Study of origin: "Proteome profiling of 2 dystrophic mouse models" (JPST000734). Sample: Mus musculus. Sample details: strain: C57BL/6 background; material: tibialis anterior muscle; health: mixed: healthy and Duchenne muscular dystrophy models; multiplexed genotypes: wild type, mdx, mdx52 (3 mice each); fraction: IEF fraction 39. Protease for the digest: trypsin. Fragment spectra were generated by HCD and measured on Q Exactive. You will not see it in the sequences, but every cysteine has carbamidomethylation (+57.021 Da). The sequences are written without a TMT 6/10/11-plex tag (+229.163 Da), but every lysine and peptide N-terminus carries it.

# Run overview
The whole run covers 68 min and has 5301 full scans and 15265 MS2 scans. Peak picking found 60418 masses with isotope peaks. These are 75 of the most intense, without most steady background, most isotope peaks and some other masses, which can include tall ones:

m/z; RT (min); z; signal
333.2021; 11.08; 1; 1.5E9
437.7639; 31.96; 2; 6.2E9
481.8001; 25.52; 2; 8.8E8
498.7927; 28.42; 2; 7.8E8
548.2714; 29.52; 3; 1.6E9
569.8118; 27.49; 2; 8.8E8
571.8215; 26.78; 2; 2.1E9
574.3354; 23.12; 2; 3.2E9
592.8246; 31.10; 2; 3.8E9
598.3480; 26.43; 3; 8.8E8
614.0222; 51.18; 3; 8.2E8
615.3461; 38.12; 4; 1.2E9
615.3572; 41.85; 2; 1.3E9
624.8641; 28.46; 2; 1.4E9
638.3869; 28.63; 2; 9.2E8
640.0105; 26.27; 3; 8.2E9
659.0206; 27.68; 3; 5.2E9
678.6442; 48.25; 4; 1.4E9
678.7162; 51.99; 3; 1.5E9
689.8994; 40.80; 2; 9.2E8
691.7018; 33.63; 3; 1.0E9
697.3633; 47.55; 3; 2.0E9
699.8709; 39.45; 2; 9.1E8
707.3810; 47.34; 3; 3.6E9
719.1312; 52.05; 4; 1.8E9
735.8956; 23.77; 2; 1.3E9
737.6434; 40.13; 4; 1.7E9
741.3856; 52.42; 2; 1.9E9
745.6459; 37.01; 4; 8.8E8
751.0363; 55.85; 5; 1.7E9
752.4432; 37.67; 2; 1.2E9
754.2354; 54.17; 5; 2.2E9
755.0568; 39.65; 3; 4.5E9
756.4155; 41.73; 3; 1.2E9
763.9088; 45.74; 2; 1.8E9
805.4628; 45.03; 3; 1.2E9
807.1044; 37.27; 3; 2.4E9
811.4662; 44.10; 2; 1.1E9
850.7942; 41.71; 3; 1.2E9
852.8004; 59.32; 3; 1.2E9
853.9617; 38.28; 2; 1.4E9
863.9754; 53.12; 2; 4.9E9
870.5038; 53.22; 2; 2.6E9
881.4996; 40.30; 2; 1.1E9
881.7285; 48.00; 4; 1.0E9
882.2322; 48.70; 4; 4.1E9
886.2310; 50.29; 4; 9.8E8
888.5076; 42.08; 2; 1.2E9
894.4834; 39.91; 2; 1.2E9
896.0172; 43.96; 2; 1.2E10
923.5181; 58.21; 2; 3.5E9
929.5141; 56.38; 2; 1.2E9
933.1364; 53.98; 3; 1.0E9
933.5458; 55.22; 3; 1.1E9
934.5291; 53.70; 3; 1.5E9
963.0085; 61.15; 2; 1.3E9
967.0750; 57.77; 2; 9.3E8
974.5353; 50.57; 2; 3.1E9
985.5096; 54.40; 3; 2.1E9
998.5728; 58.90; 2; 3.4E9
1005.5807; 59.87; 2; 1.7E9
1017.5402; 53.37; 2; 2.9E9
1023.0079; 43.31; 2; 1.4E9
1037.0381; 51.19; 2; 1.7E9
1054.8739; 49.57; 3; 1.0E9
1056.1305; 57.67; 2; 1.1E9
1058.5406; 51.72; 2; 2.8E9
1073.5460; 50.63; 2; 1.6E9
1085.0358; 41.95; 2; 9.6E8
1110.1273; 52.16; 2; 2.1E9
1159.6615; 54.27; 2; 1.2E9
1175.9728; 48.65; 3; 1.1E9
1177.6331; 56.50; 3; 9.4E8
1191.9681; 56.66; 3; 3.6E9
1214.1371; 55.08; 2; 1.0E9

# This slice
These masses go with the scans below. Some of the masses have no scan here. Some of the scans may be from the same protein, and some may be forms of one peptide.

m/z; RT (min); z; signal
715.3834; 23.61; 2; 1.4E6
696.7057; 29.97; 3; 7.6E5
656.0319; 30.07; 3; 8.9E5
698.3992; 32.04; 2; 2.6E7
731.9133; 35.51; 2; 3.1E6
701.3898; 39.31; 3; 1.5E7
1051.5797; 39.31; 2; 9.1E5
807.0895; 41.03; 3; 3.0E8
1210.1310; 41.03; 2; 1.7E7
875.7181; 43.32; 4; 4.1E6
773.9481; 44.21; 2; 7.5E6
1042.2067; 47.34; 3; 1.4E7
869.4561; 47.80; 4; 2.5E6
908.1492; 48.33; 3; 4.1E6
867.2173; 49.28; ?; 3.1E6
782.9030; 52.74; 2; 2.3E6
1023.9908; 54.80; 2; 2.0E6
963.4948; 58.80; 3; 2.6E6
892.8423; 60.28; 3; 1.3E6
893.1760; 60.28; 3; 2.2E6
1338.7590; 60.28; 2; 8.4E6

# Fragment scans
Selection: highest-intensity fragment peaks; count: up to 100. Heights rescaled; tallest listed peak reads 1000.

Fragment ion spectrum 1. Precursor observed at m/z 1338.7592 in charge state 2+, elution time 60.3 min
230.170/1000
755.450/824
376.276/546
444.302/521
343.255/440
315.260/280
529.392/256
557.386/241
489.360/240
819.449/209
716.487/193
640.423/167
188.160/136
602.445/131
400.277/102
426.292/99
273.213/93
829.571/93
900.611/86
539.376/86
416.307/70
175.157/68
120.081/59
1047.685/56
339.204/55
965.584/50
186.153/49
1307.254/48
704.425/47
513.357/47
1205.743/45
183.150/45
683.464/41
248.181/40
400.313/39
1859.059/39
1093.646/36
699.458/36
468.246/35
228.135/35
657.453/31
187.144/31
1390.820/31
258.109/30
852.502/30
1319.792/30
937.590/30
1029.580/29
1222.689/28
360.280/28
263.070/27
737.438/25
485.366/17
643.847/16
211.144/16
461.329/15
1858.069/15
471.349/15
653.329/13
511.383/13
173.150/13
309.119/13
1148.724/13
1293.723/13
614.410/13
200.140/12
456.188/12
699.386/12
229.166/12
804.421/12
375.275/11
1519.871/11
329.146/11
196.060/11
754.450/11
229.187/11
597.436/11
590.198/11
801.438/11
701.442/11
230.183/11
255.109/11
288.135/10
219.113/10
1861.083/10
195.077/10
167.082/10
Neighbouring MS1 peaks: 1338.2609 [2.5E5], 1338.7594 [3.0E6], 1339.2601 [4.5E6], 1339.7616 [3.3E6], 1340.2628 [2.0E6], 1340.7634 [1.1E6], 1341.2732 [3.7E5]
Fragment matches: immonium F = 120.081 | int(PL-CO) = 183.150 | int(LN-CO) = 200.140 | int(PL) = 211.144 | int(FA) = 219.113 | int(LN) = 228.135 | whole tag = 230.170 | int(QE) = 258.109 | int(M[Oxidation]D) = 263.070 | a(1) = 315.260 | int(QEA) = 329.146 | int(PLQ) = 339.204 | b(1) = 343.255 | y(1) = 376.276 | a(2) = 416.307 | b(2)-H2O = 426.292 | b(2) = 444.302 | int(PLQE) = 468.246 | y(2)-H2O = 471.349 | y(2) = 489.360 | a(3) = 529.392 | b(3)-H2O = 539.376 | b(3) = 557.386 | y(3) = 602.445 | b(4)-CH4SO = 640.423 | int(PLQEAN) = 653.329 | y(4)-NH3 = 699.458 | b(4) = 704.425 | y(4) = 716.487 | b(5)-CH4SO = 755.450 | b(5)-H2O = 801.438 | b(5) = 819.449 | y(5) = 829.571 | b(6)-CH4SO = 852.502 | y(6) = 900.611 | b(7)-CH4SO = 965.584 | b(7) = 1029.580 | y(7) = 1047.685 | b(8)-CH4SO = 1093.646 | y(8) = 1148.724 | y(9) = 1205.743 | b(9)-CH4SO = 1222.689 | b(10)-CH4SO = 1293.723 | y(10) = 1319.792 | y(11) = 1390.820 | y(12) = 1519.871 | y(15) = 1858.069
Putative IDs:
1. LTIM[Oxidation]DPLQEANGTFALNLLK, confident
Protein: Serpin B6 (Serpinb6a, F8WIV2)

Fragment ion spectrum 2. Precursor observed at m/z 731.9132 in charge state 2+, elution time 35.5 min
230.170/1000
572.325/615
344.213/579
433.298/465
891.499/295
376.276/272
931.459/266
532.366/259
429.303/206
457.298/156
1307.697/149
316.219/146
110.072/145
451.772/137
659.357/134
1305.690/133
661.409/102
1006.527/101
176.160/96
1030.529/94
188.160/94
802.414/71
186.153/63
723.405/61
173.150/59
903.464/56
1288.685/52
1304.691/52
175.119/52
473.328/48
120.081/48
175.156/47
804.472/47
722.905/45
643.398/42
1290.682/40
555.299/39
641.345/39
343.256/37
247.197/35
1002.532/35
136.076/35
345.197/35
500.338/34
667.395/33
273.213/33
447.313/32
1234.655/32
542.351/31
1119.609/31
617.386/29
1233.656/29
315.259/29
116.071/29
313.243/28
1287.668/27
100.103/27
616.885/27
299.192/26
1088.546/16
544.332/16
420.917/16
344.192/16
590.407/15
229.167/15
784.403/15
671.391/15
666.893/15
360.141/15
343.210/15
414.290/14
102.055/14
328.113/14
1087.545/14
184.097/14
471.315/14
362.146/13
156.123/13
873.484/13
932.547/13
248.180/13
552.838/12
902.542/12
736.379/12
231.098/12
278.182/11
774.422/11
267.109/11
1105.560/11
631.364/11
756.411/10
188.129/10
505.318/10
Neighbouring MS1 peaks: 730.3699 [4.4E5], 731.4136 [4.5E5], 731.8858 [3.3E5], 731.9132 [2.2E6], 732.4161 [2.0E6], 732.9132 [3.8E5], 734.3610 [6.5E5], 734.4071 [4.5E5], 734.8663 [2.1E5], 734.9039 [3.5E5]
Fragment matches: immonium E = 102.055 | whole tag = 230.170 | int(SE[Methyl]) = 231.098 | a(1) = 316.219 | b(1) = 344.213 | int(SE[Methyl]E) = 360.141 | y(1) = 376.276 | a(2) = 429.303 | y(2) = 433.298 | b(2) = 457.298 | y(3) = 532.366 | a(3) = 544.332 | b(3)-NH3 = 555.299 | b(3) = 572.325 | a(4) = 631.364 | b(4)-H2O = 641.345 | y(4)-H2O = 643.398 | b(4) = 659.357 | y(4) = 661.409 | parent-H2O(2+) = 722.905 | parent-NH3(2+) = 723.405 | a(5) = 774.422 | b(5)-H2O = 784.403 | b(5) = 802.414 | y(5) = 804.472 | y(6)-H2O = 873.484 | y(6) = 891.499 | a(6) = 903.464 | b(6) = 931.459 | a(7) = 1002.532 | y(7) = 1006.527 | b(7) = 1030.529 | b(8) = 1087.545 | b(8)+i = 1088.546 | y(8) = 1119.609
Putative IDs:
1. NIDSE[Methyl]EVGK, probable
Protein: Collagen alpha-3(VI) chain (Col6a3, E9PWQ3)

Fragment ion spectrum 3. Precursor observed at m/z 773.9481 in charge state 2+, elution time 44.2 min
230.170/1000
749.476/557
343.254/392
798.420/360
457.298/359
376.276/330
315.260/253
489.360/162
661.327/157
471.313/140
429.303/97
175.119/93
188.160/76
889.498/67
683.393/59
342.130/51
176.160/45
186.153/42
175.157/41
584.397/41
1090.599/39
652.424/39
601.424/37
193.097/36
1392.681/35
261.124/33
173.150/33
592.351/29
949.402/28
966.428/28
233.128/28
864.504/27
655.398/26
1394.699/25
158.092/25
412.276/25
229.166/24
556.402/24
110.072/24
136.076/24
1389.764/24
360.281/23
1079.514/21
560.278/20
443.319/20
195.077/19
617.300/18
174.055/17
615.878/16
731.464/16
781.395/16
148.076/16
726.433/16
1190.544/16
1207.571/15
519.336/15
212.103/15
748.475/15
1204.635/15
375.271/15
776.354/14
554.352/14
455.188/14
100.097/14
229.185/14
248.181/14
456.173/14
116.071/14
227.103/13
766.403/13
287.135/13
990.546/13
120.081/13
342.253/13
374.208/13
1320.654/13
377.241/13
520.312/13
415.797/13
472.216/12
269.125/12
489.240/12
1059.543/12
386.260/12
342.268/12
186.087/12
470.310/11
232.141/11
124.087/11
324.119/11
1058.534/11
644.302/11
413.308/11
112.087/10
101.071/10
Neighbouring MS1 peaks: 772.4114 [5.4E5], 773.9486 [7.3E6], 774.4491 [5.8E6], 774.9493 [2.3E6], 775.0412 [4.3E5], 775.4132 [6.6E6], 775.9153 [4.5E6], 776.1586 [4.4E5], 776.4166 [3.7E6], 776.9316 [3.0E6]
Fragment matches: immonium Y = 136.076 | int(NP) = 212.103 | int(PE) = 227.103 | whole tag = 230.170 | int(PY-CO) = 233.128 | int(PY) = 261.124 | a(1) = 315.260 | int(PED-H2O) = 324.119 | int(PED) = 342.130 | b(1) = 343.254 | int(PYL) = 374.208 | y(1) = 376.276 | a(2) = 429.303 | int(NPED) = 456.173 | b(2) = 457.298 | y(2) = 489.360 | b(3) = 554.352 | y(3) = 652.424 | a(4) = 655.398 | b(4) = 683.393 | y(4)-H2O = 731.464 | y(4) = 749.476 | b(5)-NH3 = 781.395 | b(5) = 798.420 | y(5) = 864.504 | b(7) = 1058.534 | b(7)+i = 1059.543 | y(7) = 1090.599 | y(8) = 1204.635
Putative IDs:
1. LNPEDPYLK, confident
Protein: Antiviral innate immune response effector IFIT1 (Ifit1, Q64282)

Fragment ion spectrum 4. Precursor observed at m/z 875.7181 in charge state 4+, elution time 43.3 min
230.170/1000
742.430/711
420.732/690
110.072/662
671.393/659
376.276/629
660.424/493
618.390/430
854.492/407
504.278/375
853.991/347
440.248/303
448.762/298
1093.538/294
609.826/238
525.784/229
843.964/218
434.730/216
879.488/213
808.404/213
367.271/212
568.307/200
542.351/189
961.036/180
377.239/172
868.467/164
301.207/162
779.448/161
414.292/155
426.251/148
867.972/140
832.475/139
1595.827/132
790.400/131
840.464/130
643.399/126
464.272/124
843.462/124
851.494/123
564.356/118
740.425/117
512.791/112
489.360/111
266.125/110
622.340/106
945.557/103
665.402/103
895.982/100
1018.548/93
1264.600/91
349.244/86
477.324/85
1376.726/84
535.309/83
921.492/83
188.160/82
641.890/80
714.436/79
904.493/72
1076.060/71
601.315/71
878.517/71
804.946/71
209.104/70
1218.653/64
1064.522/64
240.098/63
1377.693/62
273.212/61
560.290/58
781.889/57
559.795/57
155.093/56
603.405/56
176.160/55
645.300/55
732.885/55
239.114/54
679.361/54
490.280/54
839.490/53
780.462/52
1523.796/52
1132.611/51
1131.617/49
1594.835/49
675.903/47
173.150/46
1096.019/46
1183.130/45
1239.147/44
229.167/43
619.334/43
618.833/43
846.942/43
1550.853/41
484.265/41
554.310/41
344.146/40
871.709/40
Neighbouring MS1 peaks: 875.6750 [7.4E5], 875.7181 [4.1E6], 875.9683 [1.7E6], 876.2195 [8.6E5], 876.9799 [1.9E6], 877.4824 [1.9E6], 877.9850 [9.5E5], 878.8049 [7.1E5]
Fragment matches: immonium H = 110.072 | int(AH) = 209.104 | whole tag = 230.170 | int(HQ) = 266.125 | a(1) = 273.212 | b(1) = 301.207 | int(LDD) = 344.146 | y(1) = 376.276 | b(2) = 414.292 | b(6)(2+) = 440.248 | y(2) = 477.324 | b(7)(2+) = 504.278 | b(3) = 542.351 | b(8)-NH3(2+) = 559.795 | y(3) = 564.356 | b(8)(2+) = 568.307 | b(9)-H2O(2+) = 609.826 | y(7)(2+) = 618.390 | b(9)(2+) = 618.833 | b(9)(2+)+i = 619.334 | a(4) = 643.399 | y(4) = 665.402 | b(4) = 671.393 | y(8)(2+) = 675.903 | a(5) = 714.436 | b(11)(2+) = 732.885 | y(9)(2+) = 740.425 | b(5) = 742.430 | y(5) = 779.448 | b(12)-NH3(2+) = 781.889 | b(12)(2+) = 790.400 | y(10)(2+) = 804.946 | y(11)(2+) = 840.464 | b(13)(2+) = 846.942 | a(6) = 851.494 | y(6) = 878.517 | b(6) = 879.488 | y(12)-NH3(2+) = 895.982 | y(12)(2+) = 904.493 | y(13)(2+) = 961.036 | y(14)(2+) = 1018.548 | y(15)(2+) = 1076.060 | y(16)(2+) = 1132.611 | y(17)(2+) = 1183.130 | b(9)-H2O = 1218.653
Putative IDs:
1. ALQEAHQQTLDDLQAEEDKVNTSTK, likely

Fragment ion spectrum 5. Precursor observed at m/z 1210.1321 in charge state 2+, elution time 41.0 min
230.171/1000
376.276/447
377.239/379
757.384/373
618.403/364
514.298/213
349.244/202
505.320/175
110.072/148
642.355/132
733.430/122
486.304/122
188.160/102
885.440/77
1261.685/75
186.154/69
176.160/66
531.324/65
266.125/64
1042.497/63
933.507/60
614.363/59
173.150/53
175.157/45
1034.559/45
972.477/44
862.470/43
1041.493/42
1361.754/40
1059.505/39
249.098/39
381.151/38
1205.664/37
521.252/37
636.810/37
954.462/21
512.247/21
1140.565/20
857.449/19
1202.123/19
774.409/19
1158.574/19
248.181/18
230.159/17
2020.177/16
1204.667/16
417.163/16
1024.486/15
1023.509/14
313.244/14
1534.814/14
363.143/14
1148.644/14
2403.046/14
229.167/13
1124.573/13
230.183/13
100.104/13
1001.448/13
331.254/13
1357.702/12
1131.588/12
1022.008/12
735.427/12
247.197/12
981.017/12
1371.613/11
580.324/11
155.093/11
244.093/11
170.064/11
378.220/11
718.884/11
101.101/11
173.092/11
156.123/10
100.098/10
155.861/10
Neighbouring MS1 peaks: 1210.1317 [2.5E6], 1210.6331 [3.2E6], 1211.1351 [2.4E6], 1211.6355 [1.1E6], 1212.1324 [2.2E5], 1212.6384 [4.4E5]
Fragment matches: immonium H = 110.072 | int(TA) = 173.092 | whole tag = 230.171 | int(QD) = 244.093 | int(HQ) = 266.125 | a(1) = 349.244 | y(1) = 376.276 | b(1) = 377.239 | int(HQD) = 381.151 | int(TAED) = 417.163 | a(2) = 486.304 | y(2) = 505.320 | b(2) = 514.298 | a(3) = 614.363 | y(3) = 618.403 | b(10)(2+) = 636.810 | b(3) = 642.355 | y(4) = 733.430 | b(4) = 757.384 | a(5) = 857.449 | y(5) = 862.470 | b(5) = 885.440 | y(6) = 933.507 | b(6)-H2O = 954.462 | b(6) = 972.477 | y(17)(2+) = 1022.008 | y(7) = 1034.559 | b(7)-H2O = 1041.493 | b(7) = 1059.505 | b(8)-H2O = 1140.565 | b(8) = 1158.574 | y(9) = 1204.667 | y(10) = 1261.685 | y(13) = 1534.814
Putative IDs:
1. FHQDQSSVGGLTAEDIEK, confident
Protein: Atypical kinase COQ8A, mitochondrial (Coq8a, Q60936)

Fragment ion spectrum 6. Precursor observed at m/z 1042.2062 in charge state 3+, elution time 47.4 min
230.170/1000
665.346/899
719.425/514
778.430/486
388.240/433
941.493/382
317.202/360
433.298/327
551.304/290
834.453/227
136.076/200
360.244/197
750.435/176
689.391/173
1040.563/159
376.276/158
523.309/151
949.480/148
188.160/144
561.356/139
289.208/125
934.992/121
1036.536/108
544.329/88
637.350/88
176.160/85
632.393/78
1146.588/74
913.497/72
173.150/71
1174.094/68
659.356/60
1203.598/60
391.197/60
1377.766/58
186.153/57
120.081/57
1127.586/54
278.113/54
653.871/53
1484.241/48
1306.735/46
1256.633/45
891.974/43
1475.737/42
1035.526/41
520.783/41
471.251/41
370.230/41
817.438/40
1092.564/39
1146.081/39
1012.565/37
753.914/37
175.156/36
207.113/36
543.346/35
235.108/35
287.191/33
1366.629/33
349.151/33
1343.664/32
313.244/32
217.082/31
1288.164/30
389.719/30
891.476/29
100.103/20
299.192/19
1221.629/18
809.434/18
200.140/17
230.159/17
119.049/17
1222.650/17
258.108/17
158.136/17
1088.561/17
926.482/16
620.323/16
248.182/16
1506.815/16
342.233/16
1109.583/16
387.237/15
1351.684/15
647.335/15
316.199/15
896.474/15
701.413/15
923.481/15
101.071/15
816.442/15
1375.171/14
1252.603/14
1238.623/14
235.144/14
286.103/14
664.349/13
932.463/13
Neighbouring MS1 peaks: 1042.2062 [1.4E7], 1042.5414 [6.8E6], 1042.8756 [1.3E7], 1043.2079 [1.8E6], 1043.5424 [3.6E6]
Fragment matches: immonium Q = 101.071 | immonium F = 120.081 | immonium Y = 136.076 | int(AY-CO) = 207.113 | int(SE) = 217.082 | whole tag = 230.170 | int(AY) = 235.108 | int(QE) = 258.108 | int(YN) = 278.113 | a(1) = 289.208 | b(1) = 317.202 | int(AYN) = 349.151 | a(2) = 360.244 | b(2)-H2O = 370.230 | y(1) = 376.276 | b(2) = 388.240 | int(YNI) = 391.197 | y(2) = 433.298 | a(3) = 523.309 | y(3)-H2O = 543.346 | y(3)-NH3 = 544.329 | b(3) = 551.304 | y(3) = 561.356 | y(4) = 632.393 | a(4) = 637.350 | b(4)-H2O = 647.335 | y(8)(2+) = 653.871 | int(AKDD) = 659.356 | b(4) = 665.346 | y(9)(2+) = 689.391 | y(5)-H2O = 701.413 | y(5) = 719.425 | a(5) = 750.435 | y(10)(2+) = 753.914 | b(5) = 778.430 | y(11)-NH3(2+) = 809.434 | y(6)-H2O = 816.442 | y(6) = 834.453 | y(12)(2+) = 891.476 | y(12)(2+)+i = 891.974 | a(6) = 913.497 | b(6)-H2O = 923.481 | y(13)-NH3(2+) = 926.482 | y(13)(2+) = 934.992 | b(6) = 941.493 | y(7) = 949.480 | a(7) = 1012.565 | parent-NH3(3+) = 1036.536 | b(7) = 1040.563 | b(15)(2+) = 1088.561 | y(16)(2+) = 1092.564 | b(8)-H2O = 1109.583 | b(8) = 1127.586 | b(16)(2+) = 1146.081 | b(16)(2+)+i = 1146.588 | y(17)(2+) = 1174.094 | b(17)(2+) = 1203.598 | y(18)-H2O(2+) = 1221.629 | b(9)-H2O = 1238.623 | b(9) = 1256.633 | y(8) = 1306.735 | b(10) = 1343.664 | b(21)(2+) = 1375.171 | y(9) = 1377.766 | y(10) = 1506.815
Putative IDs:
1. SAYNIYVSESFQEAKDDSAQGK, confident
Protein: Transcription factor A, mitochondrial (Tfam, P40630)

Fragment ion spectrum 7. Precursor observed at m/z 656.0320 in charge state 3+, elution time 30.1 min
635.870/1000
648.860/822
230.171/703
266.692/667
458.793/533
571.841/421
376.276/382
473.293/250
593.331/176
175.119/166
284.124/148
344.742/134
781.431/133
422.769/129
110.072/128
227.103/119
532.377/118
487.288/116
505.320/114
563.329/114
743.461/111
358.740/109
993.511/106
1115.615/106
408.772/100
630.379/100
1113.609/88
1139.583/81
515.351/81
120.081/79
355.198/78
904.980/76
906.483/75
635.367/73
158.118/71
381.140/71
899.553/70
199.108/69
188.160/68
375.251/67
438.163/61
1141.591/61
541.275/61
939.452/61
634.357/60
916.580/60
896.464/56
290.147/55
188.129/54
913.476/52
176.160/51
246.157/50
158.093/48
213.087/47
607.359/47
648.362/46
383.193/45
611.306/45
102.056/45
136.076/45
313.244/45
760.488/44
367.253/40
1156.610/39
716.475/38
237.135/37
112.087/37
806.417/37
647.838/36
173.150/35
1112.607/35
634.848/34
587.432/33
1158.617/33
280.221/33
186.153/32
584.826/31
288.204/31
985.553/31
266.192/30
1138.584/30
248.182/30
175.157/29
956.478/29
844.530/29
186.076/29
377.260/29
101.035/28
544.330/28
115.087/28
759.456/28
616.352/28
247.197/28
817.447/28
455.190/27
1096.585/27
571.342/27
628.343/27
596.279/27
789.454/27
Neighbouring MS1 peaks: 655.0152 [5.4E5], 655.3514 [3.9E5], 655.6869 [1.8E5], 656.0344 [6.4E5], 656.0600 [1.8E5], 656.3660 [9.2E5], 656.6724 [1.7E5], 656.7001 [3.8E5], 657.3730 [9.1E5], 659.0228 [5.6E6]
Fragment matches: immonium E = 102.056 | immonium F = 120.081 | whole tag = 230.171 | b(2)(2+) = 358.740 | y(1) = 376.276 | b(3)(2+) = 422.769 | b(4)(2+) = 487.288 | y(2) = 505.320 | b(1) = 587.432 | b(6)(2+) = 593.331 | y(3)-H2O = 616.352 | y(3) = 634.357 | b(2) = 716.475 | y(4) = 781.431 | b(3) = 844.530 | y(5) = 896.464 | y(6) = 993.511
Putative IDs:
1. KEQEPDFEEK, confident
Protein: Zinc finger CCCH domain-containing protein 18 (Zc3h18, Q0P678)

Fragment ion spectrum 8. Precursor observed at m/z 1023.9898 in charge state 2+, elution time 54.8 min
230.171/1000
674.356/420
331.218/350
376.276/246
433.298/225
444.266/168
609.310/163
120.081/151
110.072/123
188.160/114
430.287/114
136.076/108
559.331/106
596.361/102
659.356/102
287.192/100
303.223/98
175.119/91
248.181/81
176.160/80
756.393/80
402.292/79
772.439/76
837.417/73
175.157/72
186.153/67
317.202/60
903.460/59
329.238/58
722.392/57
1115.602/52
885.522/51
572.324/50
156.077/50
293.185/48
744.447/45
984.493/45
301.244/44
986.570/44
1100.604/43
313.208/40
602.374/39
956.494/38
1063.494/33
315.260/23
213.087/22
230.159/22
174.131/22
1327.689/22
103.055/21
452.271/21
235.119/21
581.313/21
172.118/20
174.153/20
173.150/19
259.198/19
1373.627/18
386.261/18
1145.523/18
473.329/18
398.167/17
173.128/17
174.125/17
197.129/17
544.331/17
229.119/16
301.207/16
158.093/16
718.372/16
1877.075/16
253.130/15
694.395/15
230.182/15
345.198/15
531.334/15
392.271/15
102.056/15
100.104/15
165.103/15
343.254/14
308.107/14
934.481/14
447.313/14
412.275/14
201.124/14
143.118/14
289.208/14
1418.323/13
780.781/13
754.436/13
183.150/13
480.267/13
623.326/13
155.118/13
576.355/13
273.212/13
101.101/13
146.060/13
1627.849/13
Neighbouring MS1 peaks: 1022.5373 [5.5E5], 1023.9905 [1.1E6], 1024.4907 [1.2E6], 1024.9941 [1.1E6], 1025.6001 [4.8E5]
Fragment matches: immonium E = 102.056 | immonium F = 120.081 | immonium Y = 136.076 | whole tag = 230.171 | a(1) = 303.223 | b(1) = 331.218 | y(1) = 376.276 | a(2) = 402.292 | b(2)-H2O = 412.275 | b(2) = 430.287 | y(2) = 433.298 | a(3) = 531.334 | b(3) = 559.331 | y(3) = 596.361 | b(4) = 674.356 | y(4) = 756.393 | b(5) = 837.417 | y(5) = 903.460 | a(6) = 956.494 | b(6) = 984.493 | y(6) = 1063.494 | y(8) = 1373.627
Putative IDs:
1. TVEDYFCFCYGK, confident
Protein: General transcription factor II-I (Gtf2i, Q9ESZ8)

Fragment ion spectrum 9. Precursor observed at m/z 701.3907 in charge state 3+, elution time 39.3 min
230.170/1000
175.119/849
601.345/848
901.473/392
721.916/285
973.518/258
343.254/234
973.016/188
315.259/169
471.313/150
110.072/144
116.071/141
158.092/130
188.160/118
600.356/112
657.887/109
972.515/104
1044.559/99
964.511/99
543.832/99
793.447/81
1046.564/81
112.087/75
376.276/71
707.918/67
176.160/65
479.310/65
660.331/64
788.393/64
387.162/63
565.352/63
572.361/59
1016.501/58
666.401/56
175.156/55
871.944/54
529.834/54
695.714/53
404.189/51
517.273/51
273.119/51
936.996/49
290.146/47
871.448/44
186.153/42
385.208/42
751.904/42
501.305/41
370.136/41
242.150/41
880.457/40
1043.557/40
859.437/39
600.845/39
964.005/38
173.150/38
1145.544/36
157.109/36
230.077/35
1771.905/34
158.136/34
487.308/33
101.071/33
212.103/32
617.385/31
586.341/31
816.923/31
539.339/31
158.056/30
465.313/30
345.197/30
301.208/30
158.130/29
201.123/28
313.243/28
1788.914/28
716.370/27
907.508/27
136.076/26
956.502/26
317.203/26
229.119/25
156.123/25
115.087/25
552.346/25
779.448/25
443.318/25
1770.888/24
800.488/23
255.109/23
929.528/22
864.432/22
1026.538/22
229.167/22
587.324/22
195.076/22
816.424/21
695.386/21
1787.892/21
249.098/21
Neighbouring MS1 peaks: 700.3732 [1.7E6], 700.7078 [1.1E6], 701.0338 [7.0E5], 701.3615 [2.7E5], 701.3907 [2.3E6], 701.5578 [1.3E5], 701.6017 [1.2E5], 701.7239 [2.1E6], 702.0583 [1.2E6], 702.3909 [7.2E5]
Fragment matches: immonium Q = 101.071 | immonium R-NH3 = 112.087 | y(1)-H2O = 157.109 | y(1)-NH3 = 158.092 | y(1) = 175.119 | int(DL-CO) = 201.123 | int(DL) = 229.119 | int(ND) = 230.077 | whole tag = 230.170 | int(LQ) = 242.150 | y(2)-NH3 = 273.119 | y(2) = 290.146 | a(1) = 315.259 | b(1) = 343.254 | int(LQE[Methyl]) = 385.208 | y(3)-NH3 = 387.162 | y(3) = 404.189 | a(2) = 443.318 | b(2) = 471.313 | b(4)(2+) = 479.310 | int(EK) = 487.308 | y(4) = 517.273 | b(5)(2+) = 543.832 | a(3) = 572.361 | b(3) = 600.356 | b(6)(2+) = 601.345 | b(7)(2+) = 657.887 | y(5) = 660.331 | parent-H2O(3+) = 695.386 | parent-NH3(3+) = 695.714 | b(8)(2+) = 721.916 | y(10)(2+) = 751.904 | y(6) = 788.393 | b(9)(2+) = 793.447 | y(11)(2+) = 816.424 | y(11)(2+)+i = 816.923 | y(12)-H2O(2+) = 871.448 | y(12)-NH3(2+) = 871.944 | y(12)(2+) = 880.457 | y(7) = 901.473 | y(8) = 1016.501 | y(9) = 1145.544
Putative IDs:
1. LQEKEDLQE[Methyl]LNDR, probable
Protein: Prelamin-A/C (Lmna, P48678)

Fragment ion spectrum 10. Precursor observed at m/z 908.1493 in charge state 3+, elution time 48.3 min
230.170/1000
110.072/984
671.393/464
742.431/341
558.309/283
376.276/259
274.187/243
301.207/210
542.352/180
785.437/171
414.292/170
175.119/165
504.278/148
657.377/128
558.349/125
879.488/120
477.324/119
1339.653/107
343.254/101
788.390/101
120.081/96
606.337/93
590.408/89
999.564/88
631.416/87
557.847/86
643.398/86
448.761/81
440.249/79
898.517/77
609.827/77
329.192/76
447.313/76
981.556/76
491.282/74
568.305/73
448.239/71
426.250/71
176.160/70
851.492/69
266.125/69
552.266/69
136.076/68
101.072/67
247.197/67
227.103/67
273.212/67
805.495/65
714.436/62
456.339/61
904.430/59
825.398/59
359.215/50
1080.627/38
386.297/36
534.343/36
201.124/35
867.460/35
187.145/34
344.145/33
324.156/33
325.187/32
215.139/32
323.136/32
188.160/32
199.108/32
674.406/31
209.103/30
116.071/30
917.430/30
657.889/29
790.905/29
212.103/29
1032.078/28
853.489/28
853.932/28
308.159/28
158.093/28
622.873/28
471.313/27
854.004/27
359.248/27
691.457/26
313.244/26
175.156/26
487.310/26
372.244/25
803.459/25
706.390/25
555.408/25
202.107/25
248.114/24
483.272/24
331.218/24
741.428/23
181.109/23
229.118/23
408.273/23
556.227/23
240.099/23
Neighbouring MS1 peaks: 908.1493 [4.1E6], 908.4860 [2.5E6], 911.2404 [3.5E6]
Fragment matches: immonium Q = 101.072 | immonium H = 110.072 | immonium F = 120.081 | y(1)-NH3 = 158.093 | y(1) = 175.119 | whole tag = 230.170 | y(2) = 274.187 | int(PPE) = 324.156 | a(1) = 331.218 | b(1) = 359.215 | int(PPEVE) = 552.266 | b(3) = 558.309 | b(4) = 657.377 | b(5) = 785.437 | y(7) = 788.390 | b(6) = 898.517 | y(8) = 917.430 | b(7)-H2O = 981.556 | b(7) = 999.564 | b(8)-H2O = 1080.627 | y(12) = 1339.653
Putative IDs:
1. EAQVQLTVHFPPEVEPSSQDVR selected as M+1, probable
Protein: MAM domain-containing glycosylphosphatidylinositol anchor protein 1 (Mdga1, Q0PMG2)

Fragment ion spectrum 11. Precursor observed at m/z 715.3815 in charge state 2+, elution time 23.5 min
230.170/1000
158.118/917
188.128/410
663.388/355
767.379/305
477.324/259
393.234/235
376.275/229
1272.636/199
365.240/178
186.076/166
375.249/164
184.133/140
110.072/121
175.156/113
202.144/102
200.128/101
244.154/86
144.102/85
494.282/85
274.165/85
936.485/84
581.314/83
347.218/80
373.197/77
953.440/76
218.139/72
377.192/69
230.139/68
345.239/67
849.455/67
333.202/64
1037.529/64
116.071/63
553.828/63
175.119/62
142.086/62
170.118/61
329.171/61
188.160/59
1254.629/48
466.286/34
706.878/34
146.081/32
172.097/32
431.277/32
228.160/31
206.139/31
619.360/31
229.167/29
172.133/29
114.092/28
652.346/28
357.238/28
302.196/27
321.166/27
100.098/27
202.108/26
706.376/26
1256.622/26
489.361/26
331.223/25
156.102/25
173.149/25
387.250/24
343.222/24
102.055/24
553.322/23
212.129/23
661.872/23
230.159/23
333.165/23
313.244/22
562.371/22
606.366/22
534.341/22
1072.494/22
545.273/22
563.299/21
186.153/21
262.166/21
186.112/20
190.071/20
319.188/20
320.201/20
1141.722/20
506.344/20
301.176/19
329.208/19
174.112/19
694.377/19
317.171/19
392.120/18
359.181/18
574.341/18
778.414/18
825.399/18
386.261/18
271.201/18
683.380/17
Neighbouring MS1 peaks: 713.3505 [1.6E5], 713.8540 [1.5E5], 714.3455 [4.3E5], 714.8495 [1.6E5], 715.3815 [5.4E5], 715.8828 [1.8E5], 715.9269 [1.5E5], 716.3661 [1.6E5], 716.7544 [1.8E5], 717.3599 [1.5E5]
Fragment matches: immonium E = 102.055 | whole tag = 230.170 | a(1) = 365.240 | y(1) = 376.275 | b(1) = 393.234 | a(2) = 466.286 | y(2) = 477.324 | b(2) = 494.282 | a(3) = 553.322 | b(3)-H2O = 563.299 | b(3) = 581.314 | y(3) = 606.366 | b(4) = 652.346 | y(4) = 663.388 | parent-H2O(2+) = 706.376 | parent-H2O(2+)+i = 706.878 | b(5) = 767.379 | y(5) = 778.414 | y(6) = 849.455 | y(7) = 936.485 | b(7) = 953.440 | y(8) = 1037.529
Putative IDs:
1. YTSADGETK, confident
Protein: Tenascin-N (Tnn, Q80Z71)

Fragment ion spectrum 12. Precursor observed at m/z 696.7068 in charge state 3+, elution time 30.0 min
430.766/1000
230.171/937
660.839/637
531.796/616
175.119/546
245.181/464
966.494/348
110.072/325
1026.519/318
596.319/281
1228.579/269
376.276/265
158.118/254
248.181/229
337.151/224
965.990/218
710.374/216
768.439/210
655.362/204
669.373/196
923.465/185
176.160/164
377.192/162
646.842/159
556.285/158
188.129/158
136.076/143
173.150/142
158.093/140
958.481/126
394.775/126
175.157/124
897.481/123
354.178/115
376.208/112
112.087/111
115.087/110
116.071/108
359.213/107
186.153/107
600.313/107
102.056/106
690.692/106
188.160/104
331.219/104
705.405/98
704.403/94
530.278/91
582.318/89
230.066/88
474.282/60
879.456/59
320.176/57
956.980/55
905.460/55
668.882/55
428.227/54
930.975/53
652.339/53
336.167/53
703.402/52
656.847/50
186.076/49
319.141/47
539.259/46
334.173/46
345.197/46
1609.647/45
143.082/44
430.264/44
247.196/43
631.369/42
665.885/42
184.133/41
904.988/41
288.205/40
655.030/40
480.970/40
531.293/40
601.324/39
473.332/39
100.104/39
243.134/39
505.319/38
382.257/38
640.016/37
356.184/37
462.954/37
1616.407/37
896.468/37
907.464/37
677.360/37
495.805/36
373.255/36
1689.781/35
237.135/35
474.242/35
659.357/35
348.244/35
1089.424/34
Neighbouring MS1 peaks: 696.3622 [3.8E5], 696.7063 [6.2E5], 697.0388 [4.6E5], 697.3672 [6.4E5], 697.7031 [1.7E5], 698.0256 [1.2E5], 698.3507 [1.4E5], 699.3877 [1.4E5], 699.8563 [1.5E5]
Fragment matches: immonium E = 102.056 | immonium R-NH3 = 112.087 | y(1)-NH3 = 158.093 | y(1) = 175.119 | whole tag = 230.171 | b(1) = 331.219 | b(3)(2+) = 373.255 | y(7)-NH3(2+) = 376.208 | y(4) = 428.227 | b(4)(2+) = 430.766 | b(5)(2+) = 474.282 | b(6)(2+) = 531.796 | y(5)-NH3 = 539.259 | y(5) = 556.285 | b(7)(2+) = 596.319 | y(6)-NH3 = 652.339 | b(8)(2+) = 660.839 | y(6) = 669.373 | b(9)(2+) = 710.374 | y(7) = 768.439 | b(12)(2+) = 879.456 | y(8) = 897.481 | y(9) = 1026.519 | y(11) = 1228.579
Putative IDs:
1. TKGDSDEEVIQD[Dehydrated]GVR, probable
Protein: Iron-sulfur cluster assembly 1 homolog, mitochondrial (Isca1, Q9D924)

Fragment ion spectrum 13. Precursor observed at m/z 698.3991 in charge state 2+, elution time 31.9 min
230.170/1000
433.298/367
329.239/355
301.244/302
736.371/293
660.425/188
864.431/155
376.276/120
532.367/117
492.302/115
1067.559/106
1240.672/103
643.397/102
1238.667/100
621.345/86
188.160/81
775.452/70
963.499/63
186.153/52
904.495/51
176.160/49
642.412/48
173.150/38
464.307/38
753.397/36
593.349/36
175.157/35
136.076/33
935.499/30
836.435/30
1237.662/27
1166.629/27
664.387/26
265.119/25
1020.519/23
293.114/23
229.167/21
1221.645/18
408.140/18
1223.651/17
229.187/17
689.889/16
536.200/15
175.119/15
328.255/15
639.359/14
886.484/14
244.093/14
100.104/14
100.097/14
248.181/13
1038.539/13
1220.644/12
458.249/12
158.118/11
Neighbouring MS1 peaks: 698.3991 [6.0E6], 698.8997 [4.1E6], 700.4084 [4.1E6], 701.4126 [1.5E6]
Fragment matches: immonium Y = 136.076 | whole tag = 230.170 | int(DQ) = 244.093 | int(YE-CO) = 265.119 | int(YE) = 293.114 | a(1) = 301.244 | b(1) = 329.239 | y(1) = 376.276 | int(YED) = 408.140 | y(2) = 433.298 | a(2) = 464.307 | b(2) = 492.302 | y(3) = 532.367 | int(YEDQ) = 536.200 | a(3) = 593.349 | b(3) = 621.345 | y(4)-H2O = 642.412 | y(4)-NH3 = 643.397 | y(4) = 660.425 | parent-NH3(2+) = 689.889 | b(4) = 736.371 | y(5) = 775.452 | a(5) = 836.435 | b(5) = 864.431 | y(6)-H2O = 886.484 | y(6) = 904.495 | a(6) = 935.499 | b(6) = 963.499 | b(7) = 1020.519 | y(7) = 1067.559
Putative IDs:
1. VYEDQVGK, confident
Protein: ER membrane protein complex subunit 1 (Emc1, Q8C7X2)

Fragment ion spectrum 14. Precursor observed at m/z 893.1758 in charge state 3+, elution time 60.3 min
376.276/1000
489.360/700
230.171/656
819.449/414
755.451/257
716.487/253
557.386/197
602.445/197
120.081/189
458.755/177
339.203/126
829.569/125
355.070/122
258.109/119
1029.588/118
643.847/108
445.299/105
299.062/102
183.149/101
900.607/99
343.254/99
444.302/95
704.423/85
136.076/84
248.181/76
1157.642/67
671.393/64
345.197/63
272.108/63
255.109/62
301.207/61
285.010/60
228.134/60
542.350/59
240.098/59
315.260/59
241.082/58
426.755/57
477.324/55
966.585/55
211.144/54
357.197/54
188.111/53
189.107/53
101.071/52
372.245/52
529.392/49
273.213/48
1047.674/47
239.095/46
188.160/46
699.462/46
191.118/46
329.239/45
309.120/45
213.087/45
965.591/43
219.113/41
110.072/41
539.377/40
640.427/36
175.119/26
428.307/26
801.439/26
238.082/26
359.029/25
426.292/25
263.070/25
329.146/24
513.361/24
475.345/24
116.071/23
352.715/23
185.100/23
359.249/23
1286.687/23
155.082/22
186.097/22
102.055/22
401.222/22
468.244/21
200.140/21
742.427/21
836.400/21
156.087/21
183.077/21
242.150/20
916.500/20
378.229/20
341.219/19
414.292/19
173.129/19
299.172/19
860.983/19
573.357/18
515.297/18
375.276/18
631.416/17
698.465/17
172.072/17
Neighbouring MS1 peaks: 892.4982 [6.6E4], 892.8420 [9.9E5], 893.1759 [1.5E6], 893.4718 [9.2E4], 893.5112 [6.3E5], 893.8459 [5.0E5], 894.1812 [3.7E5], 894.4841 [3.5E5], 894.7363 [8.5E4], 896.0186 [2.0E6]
Fragment matches: immonium Q = 101.071 | immonium E = 102.055 | immonium F = 120.081 | int(NG) = 172.072 | int(PL-CO) = 183.149 | int(FA-CO) = 191.118 | int(LN-CO) = 200.140 | int(PL) = 211.144 | int(DP) = 213.087 | int(FA) = 219.113 | int(LN) = 228.134 | whole tag = 230.171 | int(QE-H2O) = 240.098 | int(LQ) = 242.150 | int(QE) = 258.109 | int(M[Oxidation]D) = 263.070 | int(ALN) = 299.172 | a(1) = 315.260 | int(QEA) = 329.146 | int(PLQ) = 339.203 | int(LNL) = 341.219 | b(1) = 343.254 | y(1)-NH3 = 359.249 | y(1) = 376.276 | b(2)-H2O = 426.292 | b(2) = 444.302 | int(PLQE) = 468.244 | y(2) = 489.360 | a(3) = 529.392 | b(3)-H2O = 539.377 | b(3) = 557.386 | y(3) = 602.445 | b(4)-CH4SO = 640.427 | y(4)-NH3 = 699.462 | b(4) = 704.423 | y(4) = 716.487 | b(5)-CH4SO = 755.451 | b(5)-H2O = 801.439 | b(5) = 819.449 | y(5) = 829.569 | y(6) = 900.607 | b(6) = 916.500 | b(7)-CH4SO = 965.591 | b(7) = 1029.588 | y(7) = 1047.674 | b(8) = 1157.642 | b(9) = 1286.687
Putative IDs:
1. LTIM[Oxidation]DPLQEANGTFALNLLK selected as M+1, probable
Protein: Serpin B6 (Serpinb6a, F8WIV2)

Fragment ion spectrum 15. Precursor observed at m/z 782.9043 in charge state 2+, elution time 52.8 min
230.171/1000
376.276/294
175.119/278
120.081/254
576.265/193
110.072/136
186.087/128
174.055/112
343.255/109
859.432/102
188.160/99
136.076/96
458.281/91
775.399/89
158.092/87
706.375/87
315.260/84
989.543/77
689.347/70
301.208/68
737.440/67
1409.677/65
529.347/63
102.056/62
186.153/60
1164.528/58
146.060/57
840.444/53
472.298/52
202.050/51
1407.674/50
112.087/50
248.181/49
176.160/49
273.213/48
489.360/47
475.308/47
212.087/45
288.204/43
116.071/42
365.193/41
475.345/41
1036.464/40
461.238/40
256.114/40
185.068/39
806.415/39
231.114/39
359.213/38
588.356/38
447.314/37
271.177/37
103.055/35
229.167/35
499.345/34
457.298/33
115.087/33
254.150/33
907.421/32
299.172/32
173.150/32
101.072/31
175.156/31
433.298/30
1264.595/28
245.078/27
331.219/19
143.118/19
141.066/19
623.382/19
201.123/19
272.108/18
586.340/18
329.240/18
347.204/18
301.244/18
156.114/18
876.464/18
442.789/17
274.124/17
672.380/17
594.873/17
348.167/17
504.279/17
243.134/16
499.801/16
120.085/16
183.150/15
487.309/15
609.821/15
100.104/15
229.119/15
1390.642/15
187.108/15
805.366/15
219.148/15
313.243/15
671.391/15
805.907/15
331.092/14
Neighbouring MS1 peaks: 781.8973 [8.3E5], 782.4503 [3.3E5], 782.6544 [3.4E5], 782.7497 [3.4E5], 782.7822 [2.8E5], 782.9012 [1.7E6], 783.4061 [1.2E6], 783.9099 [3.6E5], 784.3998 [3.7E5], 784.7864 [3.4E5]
Fragment matches: immonium Q = 101.072 | immonium E = 102.056 | immonium R-NH3 = 112.087 | y(1)-NH3 = 158.092 | y(1) = 175.119 | whole tag = 230.171 | y(2)-NH3 = 271.177 | a(1) = 273.213 | y(2) = 288.204 | b(1) = 301.208 | b(2) = 461.238 | y(4) = 529.347 | b(3) = 576.265 | b(4) = 689.347 | y(6)-NH3 = 859.432 | y(6) = 876.464 | b(5) = 907.421 | y(7) = 989.543 | b(6) = 1036.464 | b(7) = 1164.528 | y(9) = 1264.595
Putative IDs:
1. ACDLW[Dioxidation]EQILR, probable
Protein: Tetratricopeptide repeat protein 38 (Ttc38, A3KMP2)

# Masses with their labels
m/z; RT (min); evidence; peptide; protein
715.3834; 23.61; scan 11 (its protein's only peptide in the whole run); YTSADGETK; Tnn (rests on one peptide)
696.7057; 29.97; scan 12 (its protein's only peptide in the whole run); TKGDSDEEVIQD[Dehydrated]GVR; Isca1 (rests on one peptide)
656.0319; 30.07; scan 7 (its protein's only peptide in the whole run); KEQEPDFEEK; Zc3h18 (rests on one peptide)
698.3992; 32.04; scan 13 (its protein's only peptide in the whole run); VYEDQVGK; Emc1 (rests on one peptide)
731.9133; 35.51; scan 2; NIDSE[Methyl]EVGK; Col6a3
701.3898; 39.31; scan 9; LQEKEDLQE[Methyl]LNDR; Lmna
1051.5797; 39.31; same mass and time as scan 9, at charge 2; LQEKEDLQE[Methyl]LNDR; Lmna
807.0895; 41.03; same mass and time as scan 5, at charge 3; FHQDQSSVGGLTAEDIEK; Coq8a
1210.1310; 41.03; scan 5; FHQDQSSVGGLTAEDIEK; Coq8a
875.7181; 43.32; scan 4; ALQEAHQQTLDDLQAEEDKVNTSTK (uncertain); -
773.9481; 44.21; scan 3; LNPEDPYLK; Ifit1
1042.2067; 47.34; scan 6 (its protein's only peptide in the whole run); SAYNIYVSESFQEAKDDSAQGK; Tfam (rests on one peptide)
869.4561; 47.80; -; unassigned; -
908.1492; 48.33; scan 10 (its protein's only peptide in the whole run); EAQVQLTVHFPPEVEPSSQDVR selected as M+1; Mdga1 (rests on one peptide)
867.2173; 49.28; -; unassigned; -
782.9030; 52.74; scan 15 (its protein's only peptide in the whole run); ACDLW[Dioxidation]EQILR; Ttc38 (rests on one peptide)
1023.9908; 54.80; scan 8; TVEDYFCFCYGK; Gtf2i
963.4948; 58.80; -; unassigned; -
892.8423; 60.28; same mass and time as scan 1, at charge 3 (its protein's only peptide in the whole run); LTIM[Oxidation]DPLQEANGTFALNLLK; Serpinb6a (rests on one peptide)
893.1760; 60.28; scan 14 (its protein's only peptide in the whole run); LTIM[Oxidation]DPLQEANGTFALNLLK selected as M+1; Serpinb6a (rests on one peptide)
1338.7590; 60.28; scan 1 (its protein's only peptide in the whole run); LTIM[Oxidation]DPLQEANGTFALNLLK; Serpinb6a (rests on one peptide)